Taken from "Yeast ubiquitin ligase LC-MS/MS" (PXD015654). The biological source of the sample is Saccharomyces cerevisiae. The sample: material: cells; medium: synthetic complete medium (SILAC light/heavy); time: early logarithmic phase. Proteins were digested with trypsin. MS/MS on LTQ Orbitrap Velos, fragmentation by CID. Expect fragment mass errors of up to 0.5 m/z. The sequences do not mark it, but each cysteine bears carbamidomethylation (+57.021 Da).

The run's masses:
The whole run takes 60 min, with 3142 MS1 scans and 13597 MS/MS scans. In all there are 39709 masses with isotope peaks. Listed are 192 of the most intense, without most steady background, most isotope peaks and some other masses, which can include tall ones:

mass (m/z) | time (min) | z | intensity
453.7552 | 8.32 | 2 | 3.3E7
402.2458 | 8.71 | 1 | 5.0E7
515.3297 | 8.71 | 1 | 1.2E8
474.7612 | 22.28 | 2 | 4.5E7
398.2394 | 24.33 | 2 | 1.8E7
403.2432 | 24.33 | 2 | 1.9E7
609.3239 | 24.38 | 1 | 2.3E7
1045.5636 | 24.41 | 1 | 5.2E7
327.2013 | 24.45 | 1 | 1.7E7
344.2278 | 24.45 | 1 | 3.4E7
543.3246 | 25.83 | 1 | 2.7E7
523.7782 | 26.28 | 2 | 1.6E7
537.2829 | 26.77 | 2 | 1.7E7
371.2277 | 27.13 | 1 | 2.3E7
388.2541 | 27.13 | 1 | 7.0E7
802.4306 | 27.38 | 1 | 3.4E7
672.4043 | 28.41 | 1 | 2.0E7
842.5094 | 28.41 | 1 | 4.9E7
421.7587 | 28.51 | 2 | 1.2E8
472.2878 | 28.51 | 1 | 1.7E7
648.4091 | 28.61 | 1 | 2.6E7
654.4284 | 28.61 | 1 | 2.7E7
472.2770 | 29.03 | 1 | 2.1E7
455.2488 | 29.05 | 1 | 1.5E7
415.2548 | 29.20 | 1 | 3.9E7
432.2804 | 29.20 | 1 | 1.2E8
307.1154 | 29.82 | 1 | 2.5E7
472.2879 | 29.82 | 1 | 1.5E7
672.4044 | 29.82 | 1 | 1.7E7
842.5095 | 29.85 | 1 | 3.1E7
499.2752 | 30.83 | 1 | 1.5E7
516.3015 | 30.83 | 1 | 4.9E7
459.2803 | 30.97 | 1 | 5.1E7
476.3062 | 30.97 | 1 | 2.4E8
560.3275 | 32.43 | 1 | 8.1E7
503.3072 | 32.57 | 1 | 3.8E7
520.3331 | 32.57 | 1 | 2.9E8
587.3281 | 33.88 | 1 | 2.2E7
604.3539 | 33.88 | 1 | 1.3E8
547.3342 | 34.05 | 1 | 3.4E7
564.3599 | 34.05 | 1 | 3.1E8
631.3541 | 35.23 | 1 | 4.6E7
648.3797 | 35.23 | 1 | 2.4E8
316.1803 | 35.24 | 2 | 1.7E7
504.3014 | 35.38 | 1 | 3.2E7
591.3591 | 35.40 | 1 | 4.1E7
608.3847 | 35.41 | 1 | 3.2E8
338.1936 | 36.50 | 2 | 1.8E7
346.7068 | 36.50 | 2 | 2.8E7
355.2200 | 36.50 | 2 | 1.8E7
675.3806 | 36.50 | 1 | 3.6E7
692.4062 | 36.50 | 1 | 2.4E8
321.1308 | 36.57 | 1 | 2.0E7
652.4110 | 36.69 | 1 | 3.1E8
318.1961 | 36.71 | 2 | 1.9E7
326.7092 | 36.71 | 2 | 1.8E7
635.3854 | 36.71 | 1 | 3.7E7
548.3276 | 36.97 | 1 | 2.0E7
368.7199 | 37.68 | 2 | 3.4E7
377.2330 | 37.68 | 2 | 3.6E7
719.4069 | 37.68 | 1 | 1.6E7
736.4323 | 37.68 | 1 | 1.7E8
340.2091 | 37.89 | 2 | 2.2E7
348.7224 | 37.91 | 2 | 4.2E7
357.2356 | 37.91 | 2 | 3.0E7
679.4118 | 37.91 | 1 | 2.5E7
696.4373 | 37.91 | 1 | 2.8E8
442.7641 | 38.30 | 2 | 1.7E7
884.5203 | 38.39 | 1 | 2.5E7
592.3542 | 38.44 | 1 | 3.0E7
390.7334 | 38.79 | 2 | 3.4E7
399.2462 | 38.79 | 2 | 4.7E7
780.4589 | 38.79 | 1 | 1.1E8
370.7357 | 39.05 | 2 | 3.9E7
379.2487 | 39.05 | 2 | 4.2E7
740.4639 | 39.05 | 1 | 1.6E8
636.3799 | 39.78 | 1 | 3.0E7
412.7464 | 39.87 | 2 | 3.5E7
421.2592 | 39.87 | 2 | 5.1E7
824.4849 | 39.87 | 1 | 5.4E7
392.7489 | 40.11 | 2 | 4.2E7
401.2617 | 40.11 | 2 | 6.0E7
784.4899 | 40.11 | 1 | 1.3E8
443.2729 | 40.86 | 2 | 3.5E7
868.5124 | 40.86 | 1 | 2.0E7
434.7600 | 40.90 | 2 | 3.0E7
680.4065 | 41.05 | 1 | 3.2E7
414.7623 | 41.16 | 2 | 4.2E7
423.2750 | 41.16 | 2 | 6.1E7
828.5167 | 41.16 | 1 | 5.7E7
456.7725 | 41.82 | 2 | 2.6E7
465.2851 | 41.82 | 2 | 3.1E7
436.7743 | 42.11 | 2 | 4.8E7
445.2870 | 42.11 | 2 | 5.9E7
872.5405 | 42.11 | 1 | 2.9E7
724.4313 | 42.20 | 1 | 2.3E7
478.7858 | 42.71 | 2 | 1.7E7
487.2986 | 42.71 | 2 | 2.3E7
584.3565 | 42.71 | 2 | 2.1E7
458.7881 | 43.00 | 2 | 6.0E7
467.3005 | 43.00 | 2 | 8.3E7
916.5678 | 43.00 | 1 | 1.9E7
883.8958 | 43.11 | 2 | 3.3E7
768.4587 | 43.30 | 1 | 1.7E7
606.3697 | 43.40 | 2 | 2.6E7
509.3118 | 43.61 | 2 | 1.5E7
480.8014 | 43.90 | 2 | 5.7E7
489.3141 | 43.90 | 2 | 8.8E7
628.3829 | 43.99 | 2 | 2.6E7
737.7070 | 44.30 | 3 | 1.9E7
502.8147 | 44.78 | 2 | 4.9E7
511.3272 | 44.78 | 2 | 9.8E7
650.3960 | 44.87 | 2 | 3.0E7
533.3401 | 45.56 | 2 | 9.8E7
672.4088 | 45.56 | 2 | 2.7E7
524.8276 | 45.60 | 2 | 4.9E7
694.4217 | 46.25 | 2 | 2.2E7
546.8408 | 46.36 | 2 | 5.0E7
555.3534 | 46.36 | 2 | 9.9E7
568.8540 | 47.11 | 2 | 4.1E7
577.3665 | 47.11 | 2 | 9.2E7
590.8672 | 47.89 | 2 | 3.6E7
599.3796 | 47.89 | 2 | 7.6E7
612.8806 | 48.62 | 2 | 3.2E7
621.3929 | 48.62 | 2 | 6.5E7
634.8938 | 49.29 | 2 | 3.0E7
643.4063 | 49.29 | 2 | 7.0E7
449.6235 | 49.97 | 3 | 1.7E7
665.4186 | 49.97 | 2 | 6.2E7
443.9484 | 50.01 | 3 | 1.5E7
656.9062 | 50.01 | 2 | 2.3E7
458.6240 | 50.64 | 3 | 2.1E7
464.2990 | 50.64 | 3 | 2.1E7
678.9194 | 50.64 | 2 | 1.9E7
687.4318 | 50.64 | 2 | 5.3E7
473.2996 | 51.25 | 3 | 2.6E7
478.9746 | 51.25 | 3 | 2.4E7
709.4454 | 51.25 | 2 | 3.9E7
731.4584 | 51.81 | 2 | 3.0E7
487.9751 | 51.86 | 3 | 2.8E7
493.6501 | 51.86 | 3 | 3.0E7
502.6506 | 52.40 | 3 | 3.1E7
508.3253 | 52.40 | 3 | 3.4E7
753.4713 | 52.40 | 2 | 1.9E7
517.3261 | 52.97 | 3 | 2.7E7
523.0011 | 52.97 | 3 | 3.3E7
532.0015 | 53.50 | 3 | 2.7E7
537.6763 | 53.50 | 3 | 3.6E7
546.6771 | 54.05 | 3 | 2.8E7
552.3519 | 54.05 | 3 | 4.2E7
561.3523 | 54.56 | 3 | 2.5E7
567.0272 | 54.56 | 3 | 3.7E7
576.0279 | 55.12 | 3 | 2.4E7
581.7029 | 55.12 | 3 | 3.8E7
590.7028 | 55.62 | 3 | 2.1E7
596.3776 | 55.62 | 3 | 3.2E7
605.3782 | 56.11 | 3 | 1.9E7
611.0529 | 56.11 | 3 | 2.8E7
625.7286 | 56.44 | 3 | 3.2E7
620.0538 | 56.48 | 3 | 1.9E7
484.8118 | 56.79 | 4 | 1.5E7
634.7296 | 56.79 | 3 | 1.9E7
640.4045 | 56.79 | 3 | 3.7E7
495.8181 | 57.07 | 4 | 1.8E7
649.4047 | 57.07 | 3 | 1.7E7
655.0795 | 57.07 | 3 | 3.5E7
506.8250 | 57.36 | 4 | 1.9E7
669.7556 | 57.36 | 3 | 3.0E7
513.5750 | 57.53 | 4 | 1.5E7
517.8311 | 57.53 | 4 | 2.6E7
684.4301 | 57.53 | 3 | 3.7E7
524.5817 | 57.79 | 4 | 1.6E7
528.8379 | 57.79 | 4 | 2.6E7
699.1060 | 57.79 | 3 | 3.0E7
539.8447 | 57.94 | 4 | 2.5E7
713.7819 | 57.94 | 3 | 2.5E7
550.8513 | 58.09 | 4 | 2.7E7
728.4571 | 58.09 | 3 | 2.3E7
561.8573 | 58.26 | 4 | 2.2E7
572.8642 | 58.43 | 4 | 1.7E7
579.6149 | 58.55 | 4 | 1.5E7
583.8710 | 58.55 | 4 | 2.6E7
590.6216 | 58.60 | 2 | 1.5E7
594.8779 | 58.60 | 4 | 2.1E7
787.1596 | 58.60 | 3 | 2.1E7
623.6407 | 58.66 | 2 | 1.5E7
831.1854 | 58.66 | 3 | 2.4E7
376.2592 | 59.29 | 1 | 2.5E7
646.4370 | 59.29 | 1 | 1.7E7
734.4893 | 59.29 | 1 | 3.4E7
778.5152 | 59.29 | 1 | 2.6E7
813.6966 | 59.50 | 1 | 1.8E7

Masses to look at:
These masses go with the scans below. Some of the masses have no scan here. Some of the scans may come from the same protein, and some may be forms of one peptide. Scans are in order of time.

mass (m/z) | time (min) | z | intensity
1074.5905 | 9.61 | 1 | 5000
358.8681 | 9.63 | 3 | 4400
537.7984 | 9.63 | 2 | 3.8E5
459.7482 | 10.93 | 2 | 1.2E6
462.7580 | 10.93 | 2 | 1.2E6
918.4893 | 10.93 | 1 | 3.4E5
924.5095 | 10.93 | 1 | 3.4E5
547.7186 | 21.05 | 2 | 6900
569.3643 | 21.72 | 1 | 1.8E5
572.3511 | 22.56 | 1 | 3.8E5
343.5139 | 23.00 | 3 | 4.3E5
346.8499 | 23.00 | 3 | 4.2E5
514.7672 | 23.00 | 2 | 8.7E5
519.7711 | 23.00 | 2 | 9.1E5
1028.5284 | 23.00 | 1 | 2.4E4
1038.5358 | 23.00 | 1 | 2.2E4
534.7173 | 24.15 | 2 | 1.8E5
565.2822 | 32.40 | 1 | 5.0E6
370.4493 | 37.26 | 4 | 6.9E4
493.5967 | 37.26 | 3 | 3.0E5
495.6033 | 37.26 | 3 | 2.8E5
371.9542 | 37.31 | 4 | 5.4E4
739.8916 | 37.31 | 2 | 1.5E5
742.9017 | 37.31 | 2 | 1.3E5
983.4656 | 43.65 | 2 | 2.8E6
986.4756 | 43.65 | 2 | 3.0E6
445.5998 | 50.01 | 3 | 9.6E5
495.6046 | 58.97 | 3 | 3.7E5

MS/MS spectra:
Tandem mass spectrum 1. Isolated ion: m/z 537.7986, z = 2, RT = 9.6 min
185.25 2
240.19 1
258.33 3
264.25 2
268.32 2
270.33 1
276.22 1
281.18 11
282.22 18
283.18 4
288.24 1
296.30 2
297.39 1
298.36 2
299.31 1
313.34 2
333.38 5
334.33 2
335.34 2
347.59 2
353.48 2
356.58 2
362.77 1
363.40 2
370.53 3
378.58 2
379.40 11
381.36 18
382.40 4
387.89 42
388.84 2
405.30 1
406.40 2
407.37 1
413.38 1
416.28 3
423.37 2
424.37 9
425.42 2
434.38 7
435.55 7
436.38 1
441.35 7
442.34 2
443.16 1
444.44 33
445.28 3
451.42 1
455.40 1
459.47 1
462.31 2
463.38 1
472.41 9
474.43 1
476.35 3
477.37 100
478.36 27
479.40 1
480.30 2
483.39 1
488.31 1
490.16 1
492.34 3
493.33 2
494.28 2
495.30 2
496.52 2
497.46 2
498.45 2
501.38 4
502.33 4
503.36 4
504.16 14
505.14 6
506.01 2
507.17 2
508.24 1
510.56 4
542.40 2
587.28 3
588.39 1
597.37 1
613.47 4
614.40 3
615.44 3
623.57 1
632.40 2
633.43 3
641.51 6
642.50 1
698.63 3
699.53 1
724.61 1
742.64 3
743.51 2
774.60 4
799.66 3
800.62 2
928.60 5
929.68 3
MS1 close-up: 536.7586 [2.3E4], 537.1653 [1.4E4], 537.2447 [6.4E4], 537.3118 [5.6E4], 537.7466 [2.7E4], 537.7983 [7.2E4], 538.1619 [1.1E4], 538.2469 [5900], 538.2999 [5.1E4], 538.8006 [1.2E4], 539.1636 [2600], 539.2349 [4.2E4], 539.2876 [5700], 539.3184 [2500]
Assigned peaks:
| m/z | ion |
|---|---|
| 333.38 | y3 |
| 434.38 | y4 |
| 441.35 | b5 |
| 542.40 | b6 |
| 641.51 | b7 |
| 742.64 | b8 |
| 799.66 | b9 |
| 928.60 | b10 |
| 424.37 | b5-NH3 |
| 613.47 | a7 |
| 425.42 | b5-NH3 13C |
| 442.34 | b5 13C |
| 642.50 | b7 13C |
| 743.51 | b8 13C |
| 800.62 | b9 13C |
| 929.68 | b10 13C |
First choice: RGGVATVTGEK
Est. probability: 0.90

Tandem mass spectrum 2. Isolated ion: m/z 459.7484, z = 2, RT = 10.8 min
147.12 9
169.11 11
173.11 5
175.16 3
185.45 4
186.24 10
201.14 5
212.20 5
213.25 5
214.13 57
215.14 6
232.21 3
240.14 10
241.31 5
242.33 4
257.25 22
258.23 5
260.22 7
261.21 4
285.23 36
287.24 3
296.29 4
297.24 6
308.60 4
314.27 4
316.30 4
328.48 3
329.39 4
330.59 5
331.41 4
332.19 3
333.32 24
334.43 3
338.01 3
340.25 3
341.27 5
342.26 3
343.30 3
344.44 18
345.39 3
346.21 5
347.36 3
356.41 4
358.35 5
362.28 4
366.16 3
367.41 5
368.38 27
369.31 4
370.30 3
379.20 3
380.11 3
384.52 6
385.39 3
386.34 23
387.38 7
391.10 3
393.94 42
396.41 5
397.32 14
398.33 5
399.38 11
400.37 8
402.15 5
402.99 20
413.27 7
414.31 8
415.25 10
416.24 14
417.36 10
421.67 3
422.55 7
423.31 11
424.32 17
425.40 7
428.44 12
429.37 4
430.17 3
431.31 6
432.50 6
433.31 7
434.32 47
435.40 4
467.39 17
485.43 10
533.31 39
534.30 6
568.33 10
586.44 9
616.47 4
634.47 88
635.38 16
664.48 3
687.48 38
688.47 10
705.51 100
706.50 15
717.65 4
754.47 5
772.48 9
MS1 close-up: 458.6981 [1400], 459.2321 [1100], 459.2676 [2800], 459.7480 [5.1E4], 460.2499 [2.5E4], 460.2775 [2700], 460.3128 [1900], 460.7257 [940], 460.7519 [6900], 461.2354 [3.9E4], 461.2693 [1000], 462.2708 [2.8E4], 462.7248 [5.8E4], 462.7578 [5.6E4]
Against scan 1, the neutral mass is about 156.10 Da lighter. The peaks in common include that scan's y3 and y4. Shifted by that mass: that scan's b5 to 285.23 (b4 here), b6 to 386.34 (b5 here), b7 to 485.43 (b6 here), b8 to 586.44 (b7 here), b10 to 772.48 (b9 here).
Assigned peaks:
| m/z | ion |
|---|---|
| 147.12 | y1 |
| 333.32 | y3 |
| 434.32 | y4 |
| 533.31 | y5 |
| 634.47 | y6 |
| 705.51 | y7 |
| 402.99 | y8++ |
| 214.13 | b3 |
| 285.23 | b4 |
| 386.34 | b5 |
| 485.43 | b6 |
| 586.44 | b7 |
| 772.48 | b9 |
| 316.30 | y3-NH3 |
| 616.47 | y6-H2O |
| 393.94 | y8-H2O++ |
| 368.38 | b5-H2O |
| 467.39 | b6-H2O |
| 568.33 | b7-H2O |
| 754.47 | b9-H2O |
| 186.24 | a3 |
| 257.25 | a4 |
| 369.31 | b5-H2O 13C |
| 387.38 | b5 13C |
| 435.40 | y4 13C |
| 534.30 | y5 13C |
| 635.38 | y6 13C |
| 706.50 | y7 13C |
First choice: GGVATVTGEK
Est. probability: 0.99

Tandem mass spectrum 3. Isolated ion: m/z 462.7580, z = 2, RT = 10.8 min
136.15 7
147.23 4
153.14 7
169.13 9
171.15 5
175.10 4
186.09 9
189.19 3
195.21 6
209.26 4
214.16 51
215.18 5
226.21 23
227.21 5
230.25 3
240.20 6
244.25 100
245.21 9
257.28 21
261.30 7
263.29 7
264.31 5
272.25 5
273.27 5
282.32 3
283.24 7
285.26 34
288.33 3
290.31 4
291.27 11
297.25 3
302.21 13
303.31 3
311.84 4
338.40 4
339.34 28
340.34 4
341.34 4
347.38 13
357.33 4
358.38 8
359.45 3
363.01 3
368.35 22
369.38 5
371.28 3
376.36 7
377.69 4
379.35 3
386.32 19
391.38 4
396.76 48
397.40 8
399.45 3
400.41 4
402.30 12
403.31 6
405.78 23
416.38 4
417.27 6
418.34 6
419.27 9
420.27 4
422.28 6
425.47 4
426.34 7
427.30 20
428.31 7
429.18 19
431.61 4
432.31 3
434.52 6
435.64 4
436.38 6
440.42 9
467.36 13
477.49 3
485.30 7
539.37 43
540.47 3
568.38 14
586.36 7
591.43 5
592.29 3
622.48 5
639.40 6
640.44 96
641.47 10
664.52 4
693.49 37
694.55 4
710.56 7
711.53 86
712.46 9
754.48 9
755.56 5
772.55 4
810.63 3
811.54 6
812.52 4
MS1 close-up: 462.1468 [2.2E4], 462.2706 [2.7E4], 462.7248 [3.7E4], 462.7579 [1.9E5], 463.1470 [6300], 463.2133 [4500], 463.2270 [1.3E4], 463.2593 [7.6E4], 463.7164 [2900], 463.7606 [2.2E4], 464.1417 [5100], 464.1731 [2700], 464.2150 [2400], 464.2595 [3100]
Relative to scan 2, the neutral mass is about 6.02 Da heavier. Shared peaks include that scan's b3, b4, b5, b6, b7 and b9. Shifted by that mass: that scan's y1 to 153.14, y3 to 339.34, y4 to 440.42, y5 to 539.37, y6 to 640.44.
Assigned peaks:
| m/z | ion |
|---|---|
| 153.14 | y1 |
| 282.32 | y2 |
| 339.34 | y3 |
| 440.42 | y4 |
| 539.37 | y5 |
| 640.44 | y6 |
| 711.53 | y7 |
| 810.63 | y8 |
| 405.78 | y8++ |
| 214.16 | b3 |
| 285.26 | b4 |
| 386.32 | b5 |
| 485.30 | b6 |
| 586.36 | b7 |
| 772.55 | b9 |
| 136.15 | y1-NH3 |
| 422.28 | y4-H2O |
| 622.48 | y6-H2O |
| 368.35 | b5-H2O |
| 467.36 | b6-H2O |
| 568.38 | b7-H2O |
| 754.48 | b9-H2O |
| 186.09 | a3 |
| 257.28 | a4 |
| 369.38 | b5-H2O 13C |
| 540.47 | y5 13C |
| 641.47 | y6 13C |
| 712.46 | y7 13C |
| 755.56 | b9-H2O 13C |
First choice: GGVATVTGEK[Label:13C(6)]
Est. probability: 0.99

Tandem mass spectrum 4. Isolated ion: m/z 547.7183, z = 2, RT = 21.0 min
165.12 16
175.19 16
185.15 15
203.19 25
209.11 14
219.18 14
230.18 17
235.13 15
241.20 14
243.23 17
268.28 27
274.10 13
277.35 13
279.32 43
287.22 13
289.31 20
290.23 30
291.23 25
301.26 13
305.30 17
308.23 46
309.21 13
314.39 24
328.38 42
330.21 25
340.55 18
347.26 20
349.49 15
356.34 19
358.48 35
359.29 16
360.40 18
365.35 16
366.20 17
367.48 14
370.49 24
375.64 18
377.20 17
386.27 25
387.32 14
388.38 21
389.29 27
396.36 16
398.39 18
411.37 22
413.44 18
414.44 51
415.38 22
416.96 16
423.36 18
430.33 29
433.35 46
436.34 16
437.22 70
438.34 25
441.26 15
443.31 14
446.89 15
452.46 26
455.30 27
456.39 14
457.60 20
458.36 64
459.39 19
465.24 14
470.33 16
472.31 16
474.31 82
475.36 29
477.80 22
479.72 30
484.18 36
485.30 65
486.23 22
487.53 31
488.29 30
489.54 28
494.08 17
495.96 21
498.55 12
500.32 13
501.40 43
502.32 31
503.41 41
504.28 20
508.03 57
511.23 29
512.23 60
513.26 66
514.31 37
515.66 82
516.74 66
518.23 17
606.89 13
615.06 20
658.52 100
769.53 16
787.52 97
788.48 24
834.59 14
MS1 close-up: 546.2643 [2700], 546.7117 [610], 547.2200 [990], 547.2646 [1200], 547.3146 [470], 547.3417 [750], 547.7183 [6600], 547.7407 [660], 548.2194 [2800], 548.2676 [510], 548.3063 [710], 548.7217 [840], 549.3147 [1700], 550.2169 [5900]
Assigned peaks:
| m/z | ion |
|---|---|
| 314.39 | y2 |
| 474.31 | y3 |
| 658.52 | y5 |
| 787.52 | y6 |
| 308.23 | b2 |
| 437.22 | b3 |
| 290.23 | b2-H2O |
| 438.34 | b3 13C |
| 475.36 | y3 13C |
| 788.48 | y6 13C |
First choice: M[Oxidation]CELACER[Label:13C(6)15N(4)]
Est. probability: 0.25

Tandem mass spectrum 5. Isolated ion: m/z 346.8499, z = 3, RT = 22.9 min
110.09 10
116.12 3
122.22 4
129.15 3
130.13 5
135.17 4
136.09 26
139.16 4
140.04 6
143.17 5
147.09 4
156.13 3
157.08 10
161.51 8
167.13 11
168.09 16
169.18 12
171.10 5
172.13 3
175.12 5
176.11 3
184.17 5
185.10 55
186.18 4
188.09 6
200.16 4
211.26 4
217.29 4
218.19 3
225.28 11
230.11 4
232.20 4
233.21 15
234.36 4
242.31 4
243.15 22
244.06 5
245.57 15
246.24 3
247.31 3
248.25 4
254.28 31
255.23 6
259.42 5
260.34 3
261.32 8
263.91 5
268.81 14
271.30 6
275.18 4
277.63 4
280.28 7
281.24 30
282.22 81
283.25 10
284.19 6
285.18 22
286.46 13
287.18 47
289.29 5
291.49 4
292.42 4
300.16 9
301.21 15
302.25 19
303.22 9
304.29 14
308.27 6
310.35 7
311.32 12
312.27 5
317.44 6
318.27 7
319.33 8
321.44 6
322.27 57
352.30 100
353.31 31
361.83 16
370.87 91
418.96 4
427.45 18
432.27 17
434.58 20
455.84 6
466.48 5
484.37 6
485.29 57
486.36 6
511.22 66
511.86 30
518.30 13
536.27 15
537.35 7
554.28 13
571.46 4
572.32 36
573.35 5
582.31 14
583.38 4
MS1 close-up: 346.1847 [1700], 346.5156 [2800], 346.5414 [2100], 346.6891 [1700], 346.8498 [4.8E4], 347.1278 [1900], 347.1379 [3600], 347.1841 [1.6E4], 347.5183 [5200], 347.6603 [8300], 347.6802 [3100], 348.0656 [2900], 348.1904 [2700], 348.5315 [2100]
Assigned peaks:
| m/z | ion |
|---|---|
| 185.10 | y1 |
| 322.27 | y2 |
| 485.29 | y3 |
| 572.32 | y4 |
| 370.87 | y6++ |
| 427.45 | y7++ |
| 554.28 | b6 |
| 167.13 | y1-H2O |
| 281.24 | b3-H2O |
| 168.09 | b2-H2O or y1-NH3 |
| 304.29 | y2-H2O or y8+++ |
| 110.09 | imm. H |
| 136.09 | imm. Y |
| 486.36 | y3 13C |
| 573.35 | y4 13C |
First choice: QGLAPSYHR[Label:13C(6)15N(4)]
Est. probability: 0.99

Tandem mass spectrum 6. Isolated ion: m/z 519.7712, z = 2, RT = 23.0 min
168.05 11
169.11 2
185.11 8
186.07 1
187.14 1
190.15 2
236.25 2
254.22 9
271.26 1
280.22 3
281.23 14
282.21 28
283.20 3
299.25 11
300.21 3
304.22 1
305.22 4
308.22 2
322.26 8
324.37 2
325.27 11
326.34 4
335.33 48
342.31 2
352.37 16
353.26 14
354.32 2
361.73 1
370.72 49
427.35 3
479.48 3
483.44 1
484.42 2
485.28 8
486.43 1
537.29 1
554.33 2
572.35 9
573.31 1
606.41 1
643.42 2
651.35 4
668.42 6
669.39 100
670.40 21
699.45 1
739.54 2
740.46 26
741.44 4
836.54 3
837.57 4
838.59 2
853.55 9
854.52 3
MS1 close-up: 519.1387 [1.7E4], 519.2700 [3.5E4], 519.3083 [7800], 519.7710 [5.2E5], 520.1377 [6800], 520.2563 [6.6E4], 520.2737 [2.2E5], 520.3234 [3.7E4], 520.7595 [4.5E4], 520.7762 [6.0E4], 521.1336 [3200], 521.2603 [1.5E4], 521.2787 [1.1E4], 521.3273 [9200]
The same neutral mass as scan 5, in a different charge state and at about the same time. Shared peaks include that scan's y1, y2, y3, y4, y6++ and y7++.
Assigned peaks:
| m/z | ion |
|---|---|
| 185.11 | y1 |
| 322.26 | y2 |
| 485.28 | y3 |
| 572.35 | y4 |
| 669.39 | y5 |
| 335.33 | y5++ |
| 740.46 | y6 |
| 370.72 | y6++ |
| 853.55 | y7 |
| 427.35 | y7++ |
| 299.25 | b3 |
| 854.52 | b8 |
| 305.22 | y2-NH3 |
| 651.35 | y5-H2O |
| 168.05 | b2-H2O |
| 281.23 | b3-H2O |
| 282.21 | b3-NH3 |
| 352.37 | b4-H2O |
| 837.57 | b8-NH3 |
| 486.43 | y3 13C |
| 573.31 | y4 13C |
| 670.40 | y5 13C |
| 741.44 | y6 13C |
| 838.59 | b8-NH3 13C |
First choice: QGLAPSYHR[Label:13C(6)15N(4)]
Est. probability: 0.99

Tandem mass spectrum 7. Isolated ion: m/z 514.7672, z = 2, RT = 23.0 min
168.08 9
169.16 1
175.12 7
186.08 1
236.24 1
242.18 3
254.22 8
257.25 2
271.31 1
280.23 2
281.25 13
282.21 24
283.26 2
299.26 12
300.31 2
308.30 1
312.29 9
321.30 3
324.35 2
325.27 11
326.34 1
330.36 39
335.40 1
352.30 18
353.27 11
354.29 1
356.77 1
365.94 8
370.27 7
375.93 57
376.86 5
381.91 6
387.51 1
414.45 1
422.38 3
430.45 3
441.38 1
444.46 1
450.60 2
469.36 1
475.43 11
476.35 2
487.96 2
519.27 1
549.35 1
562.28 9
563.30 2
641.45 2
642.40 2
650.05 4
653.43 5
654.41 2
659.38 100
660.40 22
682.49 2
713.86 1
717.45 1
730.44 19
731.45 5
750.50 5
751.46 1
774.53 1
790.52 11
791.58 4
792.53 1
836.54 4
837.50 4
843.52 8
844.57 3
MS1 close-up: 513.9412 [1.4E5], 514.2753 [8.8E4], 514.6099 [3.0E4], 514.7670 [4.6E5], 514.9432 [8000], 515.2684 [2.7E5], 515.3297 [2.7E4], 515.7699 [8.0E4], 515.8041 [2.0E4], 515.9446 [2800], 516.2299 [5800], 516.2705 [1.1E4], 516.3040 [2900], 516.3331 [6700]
Against scan 6, the neutral mass is about 10.01 Da lighter. Shared peaks include that scan's b3. Moved by the same mass: scan 6's y1 to 175.12, y2 to 312.29, y3 to 475.43, y4 to 562.28, y5 to 659.38.
Assigned peaks:
| m/z | ion |
|---|---|
| 175.12 | y1 |
| 312.29 | y2 |
| 475.43 | y3 |
| 562.28 | y4 |
| 659.38 | y5 |
| 330.36 | y5++ |
| 730.44 | y6 |
| 365.94 | y6++ |
| 843.52 | y7 |
| 422.38 | y7++ |
| 299.26 | b3 |
| 370.27 | b4 |
| 641.45 | y5-H2O |
| 168.08 | b2-H2O |
| 281.25 | b3-H2O |
| 282.21 | b3-NH3 |
| 352.30 | b4-H2O |
| 836.54 | b8-H2O |
| 837.50 | b8-NH3 |
| 476.35 | y3 13C |
| 563.30 | y4 13C |
| 660.40 | y5 13C |
| 731.45 | y6 13C |
| 844.57 | y7 13C |
First choice: QGLAPSYHR
Est. probability: 0.99

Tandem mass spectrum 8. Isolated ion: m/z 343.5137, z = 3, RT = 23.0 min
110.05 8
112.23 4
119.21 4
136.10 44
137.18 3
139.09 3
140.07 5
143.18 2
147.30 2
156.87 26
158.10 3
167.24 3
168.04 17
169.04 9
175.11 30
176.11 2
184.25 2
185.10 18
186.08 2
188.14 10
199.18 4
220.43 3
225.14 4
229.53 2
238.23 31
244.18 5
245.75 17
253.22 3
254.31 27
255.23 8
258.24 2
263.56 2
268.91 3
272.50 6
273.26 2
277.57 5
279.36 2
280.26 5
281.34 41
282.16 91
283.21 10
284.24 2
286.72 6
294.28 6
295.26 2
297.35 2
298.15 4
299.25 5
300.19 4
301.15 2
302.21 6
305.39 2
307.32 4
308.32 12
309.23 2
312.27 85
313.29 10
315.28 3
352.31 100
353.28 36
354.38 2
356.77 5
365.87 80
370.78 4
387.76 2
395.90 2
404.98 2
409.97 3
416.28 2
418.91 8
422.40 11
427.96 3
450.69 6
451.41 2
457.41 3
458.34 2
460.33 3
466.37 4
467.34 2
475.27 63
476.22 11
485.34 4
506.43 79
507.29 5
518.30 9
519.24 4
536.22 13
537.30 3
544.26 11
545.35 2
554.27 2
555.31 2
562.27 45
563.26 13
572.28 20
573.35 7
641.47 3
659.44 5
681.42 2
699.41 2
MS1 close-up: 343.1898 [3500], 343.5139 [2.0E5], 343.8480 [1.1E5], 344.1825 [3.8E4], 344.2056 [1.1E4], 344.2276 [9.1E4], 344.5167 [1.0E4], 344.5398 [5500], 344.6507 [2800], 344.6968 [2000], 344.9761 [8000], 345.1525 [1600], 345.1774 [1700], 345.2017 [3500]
Same neutral mass as scan 7, in a different charge state and at about the same time. Recurring here: scan 7's b3, y1, y2, y3, y4, y6++ and y7++.
Assigned peaks:
| m/z | ion |
|---|---|
| 175.11 | y1 |
| 312.27 | y2 |
| 156.87 | y2++ |
| 475.27 | y3 |
| 562.27 | y4 |
| 188.14 | y4+++ |
| 365.87 | y6++ |
| 422.40 | y7++ |
| 299.25 | b3 |
| 554.27 | b6 |
| 544.26 | y4-H2O |
| 168.04 | b2-H2O |
| 536.22 | b6-H2O |
| 110.05 | imm. H |
| 136.10 | imm. Y |
| 476.22 | y3 13C |
| 537.30 | b6-H2O 13C |
| 545.35 | y4-H2O 13C |
| 563.26 | y4 13C |
First choice: QGLAPSYHR
Est. probability: 0.99

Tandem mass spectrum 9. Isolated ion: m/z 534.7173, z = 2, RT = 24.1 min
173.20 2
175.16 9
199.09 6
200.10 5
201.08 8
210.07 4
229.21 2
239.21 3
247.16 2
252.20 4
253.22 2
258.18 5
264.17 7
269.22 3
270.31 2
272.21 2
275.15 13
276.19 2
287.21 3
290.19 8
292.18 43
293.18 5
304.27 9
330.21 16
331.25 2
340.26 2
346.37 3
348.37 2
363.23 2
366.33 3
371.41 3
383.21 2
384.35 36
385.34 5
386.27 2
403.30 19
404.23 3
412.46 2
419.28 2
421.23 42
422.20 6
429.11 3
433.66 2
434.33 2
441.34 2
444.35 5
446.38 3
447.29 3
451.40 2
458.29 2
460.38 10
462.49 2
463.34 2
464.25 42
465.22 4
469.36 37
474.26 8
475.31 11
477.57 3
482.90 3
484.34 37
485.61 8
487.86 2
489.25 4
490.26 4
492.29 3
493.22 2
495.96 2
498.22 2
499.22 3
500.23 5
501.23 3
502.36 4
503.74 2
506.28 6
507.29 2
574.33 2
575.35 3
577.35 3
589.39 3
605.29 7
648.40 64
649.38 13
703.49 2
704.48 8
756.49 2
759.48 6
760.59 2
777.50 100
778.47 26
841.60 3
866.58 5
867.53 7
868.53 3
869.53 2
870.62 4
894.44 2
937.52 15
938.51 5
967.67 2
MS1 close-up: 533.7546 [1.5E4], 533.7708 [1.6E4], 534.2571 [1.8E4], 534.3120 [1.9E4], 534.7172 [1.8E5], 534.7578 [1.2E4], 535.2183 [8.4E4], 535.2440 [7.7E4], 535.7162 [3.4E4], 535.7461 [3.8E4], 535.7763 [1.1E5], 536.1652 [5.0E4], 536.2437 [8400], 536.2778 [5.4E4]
Assigned peaks:
| m/z | ion |
|---|---|
| 175.16 | y1 |
| 304.27 | y2 |
| 464.25 | y3 |
| 648.40 | y5 |
| 777.50 | y6 |
| 937.52 | y7 |
| 469.36 | y7++ |
| 292.18 | b2 |
| 421.23 | b3 |
| 605.29 | b5 |
| 894.44 | b7 |
| 287.21 | y2-NH3 |
| 759.48 | y6-H2O |
| 460.38 | y7-H2O++ |
| 275.15 | b2-NH3 |
| 403.30 | b3-H2O |
| 264.17 | a2 |
| 422.20 | b3 13C |
| 465.22 | y3 13C |
| 649.38 | y5 13C |
| 760.59 | y6-H2O 13C |
| 778.47 | y6 13C |
| 938.51 | y7 13C |
First choice: MCELACER
Est. probability: 0.90
Alternative assignments: MCEALCER (prob. 0.05)

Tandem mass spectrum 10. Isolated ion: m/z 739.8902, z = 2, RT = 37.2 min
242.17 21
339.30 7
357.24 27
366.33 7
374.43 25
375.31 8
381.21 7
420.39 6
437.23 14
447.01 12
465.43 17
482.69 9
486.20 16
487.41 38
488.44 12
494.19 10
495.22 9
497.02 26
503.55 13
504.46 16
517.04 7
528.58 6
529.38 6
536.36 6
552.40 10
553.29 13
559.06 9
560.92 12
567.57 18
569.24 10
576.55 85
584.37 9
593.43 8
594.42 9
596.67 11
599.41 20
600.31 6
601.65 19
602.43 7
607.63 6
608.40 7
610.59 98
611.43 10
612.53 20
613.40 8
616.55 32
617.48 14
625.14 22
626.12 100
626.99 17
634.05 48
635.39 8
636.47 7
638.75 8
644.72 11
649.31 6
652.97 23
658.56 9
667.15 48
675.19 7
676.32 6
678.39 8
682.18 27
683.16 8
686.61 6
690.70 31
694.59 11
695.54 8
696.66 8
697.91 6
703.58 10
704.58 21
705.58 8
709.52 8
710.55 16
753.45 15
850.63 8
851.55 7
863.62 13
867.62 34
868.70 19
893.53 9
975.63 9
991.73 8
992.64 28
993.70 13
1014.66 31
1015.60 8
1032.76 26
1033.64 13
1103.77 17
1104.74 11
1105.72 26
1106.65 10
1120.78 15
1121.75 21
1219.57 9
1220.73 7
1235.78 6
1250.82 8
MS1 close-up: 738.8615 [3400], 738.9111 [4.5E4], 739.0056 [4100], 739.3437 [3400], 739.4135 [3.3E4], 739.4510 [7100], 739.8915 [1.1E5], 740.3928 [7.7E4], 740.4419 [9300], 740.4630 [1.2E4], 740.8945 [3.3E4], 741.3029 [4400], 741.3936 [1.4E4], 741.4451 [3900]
Assigned peaks:
| m/z | ion |
|---|---|
| 374.43 | y3 |
| 487.41 | y4 |
| 616.55 | y5 |
| 753.45 | y6 |
| 867.62 | y7 |
| 1014.66 | y8 |
| 576.55 | y9++ |
| 634.05 | y10++ |
| 690.70 | y11++ |
| 465.43 | b4 |
| 612.53 | b5 |
| 863.62 | b7 |
| 992.64 | b8 |
| 1105.72 | b9 |
| 610.59 | b10++ |
| 667.15 | b11++ |
| 850.63 | y7-NH3 |
| 594.42 | b5-H2O |
| 709.52 | b6-NH3 |
| 975.63 | b8-NH3 |
| 375.31 | y3 13C |
| 488.44 | y4 13C |
| 613.40 | b5 13C |
| 617.48 | y5 13C |
| 868.70 | y7 13C |
| 993.70 | b8 13C |
| 1015.60 | y8 13C |
| 1106.65 | b9 13C |
First choice: VLDHFNHEINIK
Est. probability: 0.99

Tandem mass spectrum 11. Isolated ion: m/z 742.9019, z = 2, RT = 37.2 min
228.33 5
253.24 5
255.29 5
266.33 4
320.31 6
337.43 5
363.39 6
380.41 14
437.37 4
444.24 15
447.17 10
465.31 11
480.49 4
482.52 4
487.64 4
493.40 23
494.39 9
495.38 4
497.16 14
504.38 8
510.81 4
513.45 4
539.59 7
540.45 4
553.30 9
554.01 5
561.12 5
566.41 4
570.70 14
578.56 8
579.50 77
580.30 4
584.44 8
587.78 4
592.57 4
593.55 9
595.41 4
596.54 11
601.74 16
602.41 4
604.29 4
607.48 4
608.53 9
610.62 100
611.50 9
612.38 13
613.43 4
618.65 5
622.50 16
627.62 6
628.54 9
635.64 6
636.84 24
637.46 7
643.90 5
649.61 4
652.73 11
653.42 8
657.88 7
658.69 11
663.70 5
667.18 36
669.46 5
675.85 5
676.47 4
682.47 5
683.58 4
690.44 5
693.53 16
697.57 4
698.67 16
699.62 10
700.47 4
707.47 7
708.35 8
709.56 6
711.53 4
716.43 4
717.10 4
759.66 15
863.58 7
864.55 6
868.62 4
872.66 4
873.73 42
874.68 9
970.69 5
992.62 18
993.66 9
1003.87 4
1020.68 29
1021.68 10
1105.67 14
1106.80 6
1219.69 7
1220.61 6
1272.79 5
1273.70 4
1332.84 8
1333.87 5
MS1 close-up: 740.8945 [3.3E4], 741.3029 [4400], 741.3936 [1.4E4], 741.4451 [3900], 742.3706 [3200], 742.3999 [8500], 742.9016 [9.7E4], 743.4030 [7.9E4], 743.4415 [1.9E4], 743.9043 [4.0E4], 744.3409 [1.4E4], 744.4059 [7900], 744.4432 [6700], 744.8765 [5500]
Relative to scan 10, the neutral mass is about 6.02 Da heavier. Recurring here: scan 10's b4, b5, b7, b8, b9, b10++ and b11++. Shifted by that mass: scan 10's y3 to 380.41, y4 to 493.40, y5 to 622.50, y6 to 759.66, y7 to 873.73.
Assigned peaks:
| m/z | ion |
|---|---|
| 266.33 | y2 |
| 380.41 | y3 |
| 493.40 | y4 |
| 622.50 | y5 |
| 759.66 | y6 |
| 873.73 | y7 |
| 1020.68 | y8 |
| 579.50 | y9++ |
| 1272.79 | y10 |
| 636.84 | y10++ |
| 693.53 | y11++ |
| 465.31 | b4 |
| 612.38 | b5 |
| 863.58 | b7 |
| 992.62 | b8 |
| 1105.67 | b9 |
| 1219.69 | b10 |
| 610.62 | b10++ |
| 1332.84 | b11 |
| 667.18 | b11++ |
| 363.39 | y3-NH3 |
| 584.44 | a5 |
| 494.39 | y4 13C |
| 613.43 | b5 13C |
| 874.68 | y7 13C |
| 993.66 | b8 13C |
| 1021.68 | y8 13C |
| 1106.80 | b9 13C |
| 1220.61 | b10 13C |
| 1273.70 | y10 13C |
| 1333.87 | b11 13C |
First choice: VLDHFNHEINIK[Label:13C(6)]
Est. probability: 0.99

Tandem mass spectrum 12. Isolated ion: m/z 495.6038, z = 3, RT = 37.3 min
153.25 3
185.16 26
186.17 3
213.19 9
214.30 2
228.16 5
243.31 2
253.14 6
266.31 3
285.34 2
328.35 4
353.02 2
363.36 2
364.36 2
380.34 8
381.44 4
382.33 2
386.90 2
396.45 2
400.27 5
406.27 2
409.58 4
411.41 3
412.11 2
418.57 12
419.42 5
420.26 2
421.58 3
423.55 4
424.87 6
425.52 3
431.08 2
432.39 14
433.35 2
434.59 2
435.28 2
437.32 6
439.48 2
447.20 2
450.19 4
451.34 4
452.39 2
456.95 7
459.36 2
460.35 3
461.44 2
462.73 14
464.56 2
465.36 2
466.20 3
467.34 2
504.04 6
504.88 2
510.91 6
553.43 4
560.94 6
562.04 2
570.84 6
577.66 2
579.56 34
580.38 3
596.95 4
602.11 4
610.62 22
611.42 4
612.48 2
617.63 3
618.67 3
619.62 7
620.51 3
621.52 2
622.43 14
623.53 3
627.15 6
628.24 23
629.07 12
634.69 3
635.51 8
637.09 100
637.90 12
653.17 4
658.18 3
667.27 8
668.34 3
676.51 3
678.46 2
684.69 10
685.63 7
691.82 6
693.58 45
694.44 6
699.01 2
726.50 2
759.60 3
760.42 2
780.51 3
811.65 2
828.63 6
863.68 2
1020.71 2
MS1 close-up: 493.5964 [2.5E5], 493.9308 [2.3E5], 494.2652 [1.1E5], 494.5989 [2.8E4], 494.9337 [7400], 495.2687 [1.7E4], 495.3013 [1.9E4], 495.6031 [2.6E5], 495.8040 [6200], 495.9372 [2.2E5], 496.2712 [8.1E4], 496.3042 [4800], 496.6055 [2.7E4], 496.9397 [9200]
Same neutral mass as scan 11, in a different charge state and at about the same time. Shared peaks include scan 11's y2, y3, y5, y6, y8, y9++, y10++ and y11++.
Assigned peaks:
| m/z | ion |
|---|---|
| 153.25 | y1 |
| 266.31 | y2 |
| 380.34 | y3 |
| 622.43 | y5 |
| 759.60 | y6 |
| 1020.71 | y8 |
| 579.56 | y9++ |
| 637.09 | y10++ |
| 693.58 | y11++ |
| 462.73 | y11+++ |
| 213.19 | b2 |
| 328.35 | b3 |
| 432.39 | b7++ |
| 610.62 | b10++ |
| 684.69 | y11-H2O++ |
| 185.16 | a2 |
| 628.24 | y10-H2O++ or y10-NH3++ |
| 623.53 | y5 13C |
First choice: VLDHFNHEINIK[Label:13C(6)]
Est. probability: 0.99

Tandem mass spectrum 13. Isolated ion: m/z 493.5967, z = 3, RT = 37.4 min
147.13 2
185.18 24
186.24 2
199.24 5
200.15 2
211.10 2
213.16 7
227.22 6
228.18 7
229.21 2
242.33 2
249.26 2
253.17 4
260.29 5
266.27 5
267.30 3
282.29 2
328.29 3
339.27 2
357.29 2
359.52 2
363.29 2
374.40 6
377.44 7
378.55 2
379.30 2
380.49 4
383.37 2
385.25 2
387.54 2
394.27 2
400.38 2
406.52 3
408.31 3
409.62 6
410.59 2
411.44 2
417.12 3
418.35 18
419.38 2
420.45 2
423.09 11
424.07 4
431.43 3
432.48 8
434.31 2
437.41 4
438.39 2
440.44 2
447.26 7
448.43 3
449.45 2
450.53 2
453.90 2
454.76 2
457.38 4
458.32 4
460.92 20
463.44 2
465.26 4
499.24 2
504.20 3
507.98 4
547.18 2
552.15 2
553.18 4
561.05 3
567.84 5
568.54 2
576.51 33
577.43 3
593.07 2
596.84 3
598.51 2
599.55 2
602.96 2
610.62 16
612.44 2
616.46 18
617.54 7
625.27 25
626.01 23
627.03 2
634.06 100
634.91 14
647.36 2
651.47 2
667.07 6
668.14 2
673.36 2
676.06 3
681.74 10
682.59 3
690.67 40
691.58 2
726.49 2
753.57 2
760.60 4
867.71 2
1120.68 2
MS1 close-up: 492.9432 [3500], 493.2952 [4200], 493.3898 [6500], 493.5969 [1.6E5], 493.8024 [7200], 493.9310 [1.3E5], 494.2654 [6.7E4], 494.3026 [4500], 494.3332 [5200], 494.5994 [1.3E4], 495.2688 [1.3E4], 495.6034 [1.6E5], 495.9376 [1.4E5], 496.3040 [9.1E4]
The same neutral mass as scan 10, at another charge and at about the same time. Recurring here: that scan's b4, b10++, b11++, y3, y5, y9++, y10++ and y11++.
Assigned peaks:
| m/z | ion |
|---|---|
| 260.29 | y2 |
| 374.40 | y3 |
| 616.46 | y5 |
| 377.44 | y6++ |
| 434.31 | y7++ |
| 507.98 | y8++ |
| 576.51 | y9++ |
| 634.06 | y10++ |
| 690.67 | y11++ |
| 460.92 | y11+++ |
| 213.16 | b2 |
| 328.29 | b3 |
| 465.26 | b4 |
| 432.48 | b7++ |
| 610.62 | b10++ |
| 667.07 | b11++ |
| 357.29 | y3-NH3 |
| 598.51 | y5-H2O |
| 185.18 | a2 |
| 423.09 | y10+++ or b7-H2O++ |
| 625.27 | y10-H2O++ or y10-NH3++ |
| 681.74 | y11-H2O++ or y11-NH3++ |
| 617.54 | y5 13C |
First choice: VLDHFNHEINIK
Est. probability: 0.99

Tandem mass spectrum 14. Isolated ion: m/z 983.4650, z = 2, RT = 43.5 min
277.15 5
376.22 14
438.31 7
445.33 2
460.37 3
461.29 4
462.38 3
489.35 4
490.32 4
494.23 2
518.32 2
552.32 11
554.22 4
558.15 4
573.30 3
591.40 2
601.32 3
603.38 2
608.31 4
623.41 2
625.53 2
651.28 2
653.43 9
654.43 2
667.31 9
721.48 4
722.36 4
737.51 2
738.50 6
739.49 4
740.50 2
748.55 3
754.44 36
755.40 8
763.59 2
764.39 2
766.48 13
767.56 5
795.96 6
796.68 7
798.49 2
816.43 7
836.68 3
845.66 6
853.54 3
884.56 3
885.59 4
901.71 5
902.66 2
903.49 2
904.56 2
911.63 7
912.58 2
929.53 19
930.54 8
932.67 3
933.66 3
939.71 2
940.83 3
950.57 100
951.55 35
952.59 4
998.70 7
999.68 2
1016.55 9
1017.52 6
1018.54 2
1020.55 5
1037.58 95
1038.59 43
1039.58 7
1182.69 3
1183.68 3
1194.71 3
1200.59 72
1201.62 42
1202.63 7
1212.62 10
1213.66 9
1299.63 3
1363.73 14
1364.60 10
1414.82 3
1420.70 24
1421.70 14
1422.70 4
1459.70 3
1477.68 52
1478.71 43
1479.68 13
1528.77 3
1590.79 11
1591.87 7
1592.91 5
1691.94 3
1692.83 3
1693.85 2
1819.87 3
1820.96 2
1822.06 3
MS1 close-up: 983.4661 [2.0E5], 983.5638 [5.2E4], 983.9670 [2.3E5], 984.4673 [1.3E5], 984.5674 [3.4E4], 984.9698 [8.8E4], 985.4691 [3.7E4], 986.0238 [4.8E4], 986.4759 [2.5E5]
Assigned peaks:
| m/z | ion |
|---|---|
| 438.31 | y3 |
| 552.32 | y4 |
| 667.31 | y5 |
| 754.44 | y6 |
| 853.54 | y7 |
| 950.57 | y8 |
| 1037.58 | y9 |
| 1200.59 | y10 |
| 1363.73 | y11 |
| 1420.70 | y12 |
| 1477.68 | y13 |
| 1590.79 | y14 |
| 795.96 | y14++ |
| 845.66 | y15++ |
| 277.15 | b2 |
| 376.22 | b3 |
| 489.35 | b4 |
| 603.38 | b6 |
| 766.48 | b7 |
| 929.53 | b8 |
| 1016.55 | b9 |
| 1212.62 | b11 |
| 1299.63 | b12 |
| 1414.82 | b13 |
| 1528.77 | b14 |
| 1691.94 | b15 |
| 1819.87 | b16 |
| 1020.55 | y9-NH3 |
| 1182.69 | y10-H2O |
| 1183.68 | y10-NH3 |
| 1459.70 | y13-H2O |
| 748.55 | b7-H2O |
| 911.63 | b8-H2O |
| 1194.71 | b11-H2O |
| 461.29 | a4 |
| 518.32 | a5 |
| 738.50 | a7 |
| 755.40 | y6 13C |
| 767.56 | b7 13C |
| 912.58 | b8-H2O 13C |
| 930.54 | b8 13C |
| 951.55 | y8 13C |
| 1017.52 | b9 13C |
| 1038.59 | y9 13C |
| 1201.62 | y10 13C |
| 1213.66 | b11 13C |
| 1364.60 | y11 13C |
| 1421.70 | y12 13C |
| 1478.71 | y13 13C |
| 1591.87 | y14 13C |
| 1692.83 | b15 13C |
| 1820.96 | b16 13C |
First choice: FEVIGGYYSPVSDNYQK
Est. probability: 0.99

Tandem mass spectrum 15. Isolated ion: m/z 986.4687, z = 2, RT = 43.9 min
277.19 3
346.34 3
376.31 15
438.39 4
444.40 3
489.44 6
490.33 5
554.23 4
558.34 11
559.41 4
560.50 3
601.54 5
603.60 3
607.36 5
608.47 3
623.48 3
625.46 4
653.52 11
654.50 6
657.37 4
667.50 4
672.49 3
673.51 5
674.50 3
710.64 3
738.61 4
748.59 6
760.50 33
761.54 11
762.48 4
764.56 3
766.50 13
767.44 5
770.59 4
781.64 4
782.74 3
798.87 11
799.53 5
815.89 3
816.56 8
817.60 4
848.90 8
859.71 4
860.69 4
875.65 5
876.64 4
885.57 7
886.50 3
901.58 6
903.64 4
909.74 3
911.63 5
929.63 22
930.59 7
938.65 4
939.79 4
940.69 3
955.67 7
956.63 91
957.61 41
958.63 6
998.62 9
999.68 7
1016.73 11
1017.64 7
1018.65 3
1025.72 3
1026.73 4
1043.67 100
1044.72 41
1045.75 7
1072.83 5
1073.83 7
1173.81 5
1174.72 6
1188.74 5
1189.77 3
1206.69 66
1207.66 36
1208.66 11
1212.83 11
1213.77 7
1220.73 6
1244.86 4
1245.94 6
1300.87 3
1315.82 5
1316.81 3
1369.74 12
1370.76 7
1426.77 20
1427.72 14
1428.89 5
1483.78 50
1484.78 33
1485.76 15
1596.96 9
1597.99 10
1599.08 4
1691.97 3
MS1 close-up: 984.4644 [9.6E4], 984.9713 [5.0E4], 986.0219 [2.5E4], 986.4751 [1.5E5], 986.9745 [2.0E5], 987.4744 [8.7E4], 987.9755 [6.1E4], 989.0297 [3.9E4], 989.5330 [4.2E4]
Against scan 14, the neutral mass is about 6.01 Da heavier. Shared peaks include that scan's b2, b3, b4, b7, b8, b9, b11 and b15. Shifted by that mass: scan 14's y3 to 444.40, y4 to 558.34, y5 to 673.51, y6 to 760.50, y8 to 956.63.
Assigned peaks:
| m/z | ion |
|---|---|
| 444.40 | y3 |
| 558.34 | y4 |
| 673.51 | y5 |
| 760.50 | y6 |
| 956.63 | y8 |
| 1043.67 | y9 |
| 1206.69 | y10 |
| 1369.74 | y11 |
| 1426.77 | y12 |
| 1483.78 | y13 |
| 1596.96 | y14 |
| 798.87 | y14++ |
| 848.90 | y15++ |
| 277.19 | b2 |
| 376.31 | b3 |
| 489.44 | b4 |
| 766.50 | b7 |
| 929.63 | b8 |
| 1016.73 | b9 |
| 1212.83 | b11 |
| 1691.97 | b15 |
| 938.65 | y8-H2O |
| 1025.72 | y9-H2O |
| 1188.74 | y10-H2O |
| 748.59 | b7-H2O |
| 911.63 | b8-H2O |
| 998.62 | b9-H2O |
| 738.61 | a7 |
| 901.58 | a8 |
| 559.41 | y4 13C |
| 761.54 | y6 13C |
| 767.44 | b7 13C |
| 930.59 | b8 13C |
| 957.61 | y8 13C |
| 1017.64 | b9 13C |
| 1044.72 | y9 13C |
| 1189.77 | y10-H2O 13C |
| 1207.66 | y10 13C |
| 1213.77 | b11 13C |
| 1370.76 | y11 13C |
| 1427.72 | y12 13C |
| 1484.78 | y13 13C |
| 1597.99 | y14 13C |
First choice: FEVIGGYYSPVSDNYQK[Label:13C(6)]
Est. probability: 0.90

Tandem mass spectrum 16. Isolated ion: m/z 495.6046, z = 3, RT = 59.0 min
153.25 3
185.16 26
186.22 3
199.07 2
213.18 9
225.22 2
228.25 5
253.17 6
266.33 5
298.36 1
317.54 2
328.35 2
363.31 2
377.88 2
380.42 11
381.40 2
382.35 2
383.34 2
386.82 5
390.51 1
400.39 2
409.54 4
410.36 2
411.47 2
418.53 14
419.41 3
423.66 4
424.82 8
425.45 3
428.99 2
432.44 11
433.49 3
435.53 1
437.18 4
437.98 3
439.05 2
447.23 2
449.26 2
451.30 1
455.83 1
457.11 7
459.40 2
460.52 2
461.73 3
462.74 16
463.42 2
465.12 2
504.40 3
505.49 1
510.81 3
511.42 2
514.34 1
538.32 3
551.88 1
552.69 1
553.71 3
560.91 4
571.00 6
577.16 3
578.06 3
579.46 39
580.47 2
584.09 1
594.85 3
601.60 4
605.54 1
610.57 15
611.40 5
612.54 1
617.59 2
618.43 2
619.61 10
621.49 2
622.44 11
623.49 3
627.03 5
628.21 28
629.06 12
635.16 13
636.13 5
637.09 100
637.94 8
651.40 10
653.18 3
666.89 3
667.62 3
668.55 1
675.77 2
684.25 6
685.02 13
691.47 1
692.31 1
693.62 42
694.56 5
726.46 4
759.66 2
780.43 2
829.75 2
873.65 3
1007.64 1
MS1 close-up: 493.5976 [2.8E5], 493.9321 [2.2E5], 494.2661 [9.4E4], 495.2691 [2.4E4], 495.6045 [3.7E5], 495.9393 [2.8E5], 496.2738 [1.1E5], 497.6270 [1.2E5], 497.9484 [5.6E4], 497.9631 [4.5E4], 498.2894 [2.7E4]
The same precursor as scan 12, but 22 min later. Recurring here: that scan's y1, y2, y5, y6, y9++, y10++, y11++ and y11+++.
Assigned peaks:
| m/z | ion |
|---|---|
| 153.25 | y1 |
| 266.33 | y2 |
| 622.44 | y5 |
| 759.66 | y6 |
| 873.65 | y7 |
| 510.81 | y8++ |
| 579.46 | y9++ |
| 637.09 | y10++ |
| 693.62 | y11++ |
| 462.74 | y11+++ |
| 213.18 | b2 |
| 726.46 | b6 |
| 432.44 | b7++ |
| 610.57 | b10++ |
| 666.89 | b11++ |
| 185.16 | a2 |
| 380.42 | y3 or y6++ |
| 628.21 | y10-H2O++ or y10-NH3++ |
| 623.49 | y5 13C |
First choice: VLDHFNHEINIK[Label:13C(6)]
Est. probability: 0.99

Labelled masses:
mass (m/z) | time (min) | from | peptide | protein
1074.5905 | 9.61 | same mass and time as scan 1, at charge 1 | RGGVATVTGEK | NMA1
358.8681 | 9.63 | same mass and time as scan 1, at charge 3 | RGGVATVTGEK | NMA1
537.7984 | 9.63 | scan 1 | RGGVATVTGEK | NMA1
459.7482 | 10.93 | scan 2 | GGVATVTGEK | NMA1
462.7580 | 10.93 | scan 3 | GGVATVTGEK[Label:13C(6)] | NMA1
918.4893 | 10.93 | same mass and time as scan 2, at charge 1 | GGVATVTGEK | NMA1
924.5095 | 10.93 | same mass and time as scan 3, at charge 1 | GGVATVTGEK[Label:13C(6)] | NMA1
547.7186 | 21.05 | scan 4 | M[Oxidation]CELACER[Label:13C(6)15N(4)] (only a guess) | NMA1 (or a close relative), if the peptide is right
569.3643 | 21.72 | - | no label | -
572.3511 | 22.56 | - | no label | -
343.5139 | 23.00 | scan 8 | QGLAPSYHR | NMA1
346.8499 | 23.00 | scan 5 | QGLAPSYHR[Label:13C(6)15N(4)] | NMA1
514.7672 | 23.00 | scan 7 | QGLAPSYHR | NMA1
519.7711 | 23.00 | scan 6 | QGLAPSYHR[Label:13C(6)15N(4)] | NMA1
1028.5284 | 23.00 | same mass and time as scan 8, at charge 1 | QGLAPSYHR | NMA1
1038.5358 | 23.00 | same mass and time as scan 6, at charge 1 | QGLAPSYHR[Label:13C(6)15N(4)] | NMA1
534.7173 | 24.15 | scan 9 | MCELACER | NMA1 (or a close relative)
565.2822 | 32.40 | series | probably a PEG-type polymer or detergent, in a series 44.026 Da apart in neutral mass | -
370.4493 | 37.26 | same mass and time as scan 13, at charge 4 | VLDHFNHEINIK | NMA1 (or a close relative)
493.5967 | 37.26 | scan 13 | VLDHFNHEINIK | NMA1 (or a close relative)
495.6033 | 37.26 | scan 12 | VLDHFNHEINIK[Label:13C(6)] | NMA1 (or a close relative)
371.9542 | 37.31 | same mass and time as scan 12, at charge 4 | VLDHFNHEINIK[Label:13C(6)] | NMA1 (or a close relative)
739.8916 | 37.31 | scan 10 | VLDHFNHEINIK | NMA1 (or a close relative)
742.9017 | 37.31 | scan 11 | VLDHFNHEINIK[Label:13C(6)] | NMA1 (or a close relative)
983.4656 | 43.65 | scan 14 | FEVIGGYYSPVSDNYQK | NMA1
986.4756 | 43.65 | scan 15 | FEVIGGYYSPVSDNYQK[Label:13C(6)] | NMA1
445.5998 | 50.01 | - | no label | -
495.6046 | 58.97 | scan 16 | VLDHFNHEINIK[Label:13C(6)] | NMA1 (or a close relative)

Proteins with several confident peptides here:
- Scans 1, 2, 3, 5, 6, 7, 8, 9, 10, 11, 12, 13, 14, 15 and 16: 6 peptides of Nicotinamide/nicotinic acid mononucleotide adenylyltransferase 1 (NMA1, Q06178). These scans cover residues 198-223, 226-233 and 256-278 of its 401 residues. 2 of the peptides could also come from a close relative. Scan 4 may belong here too.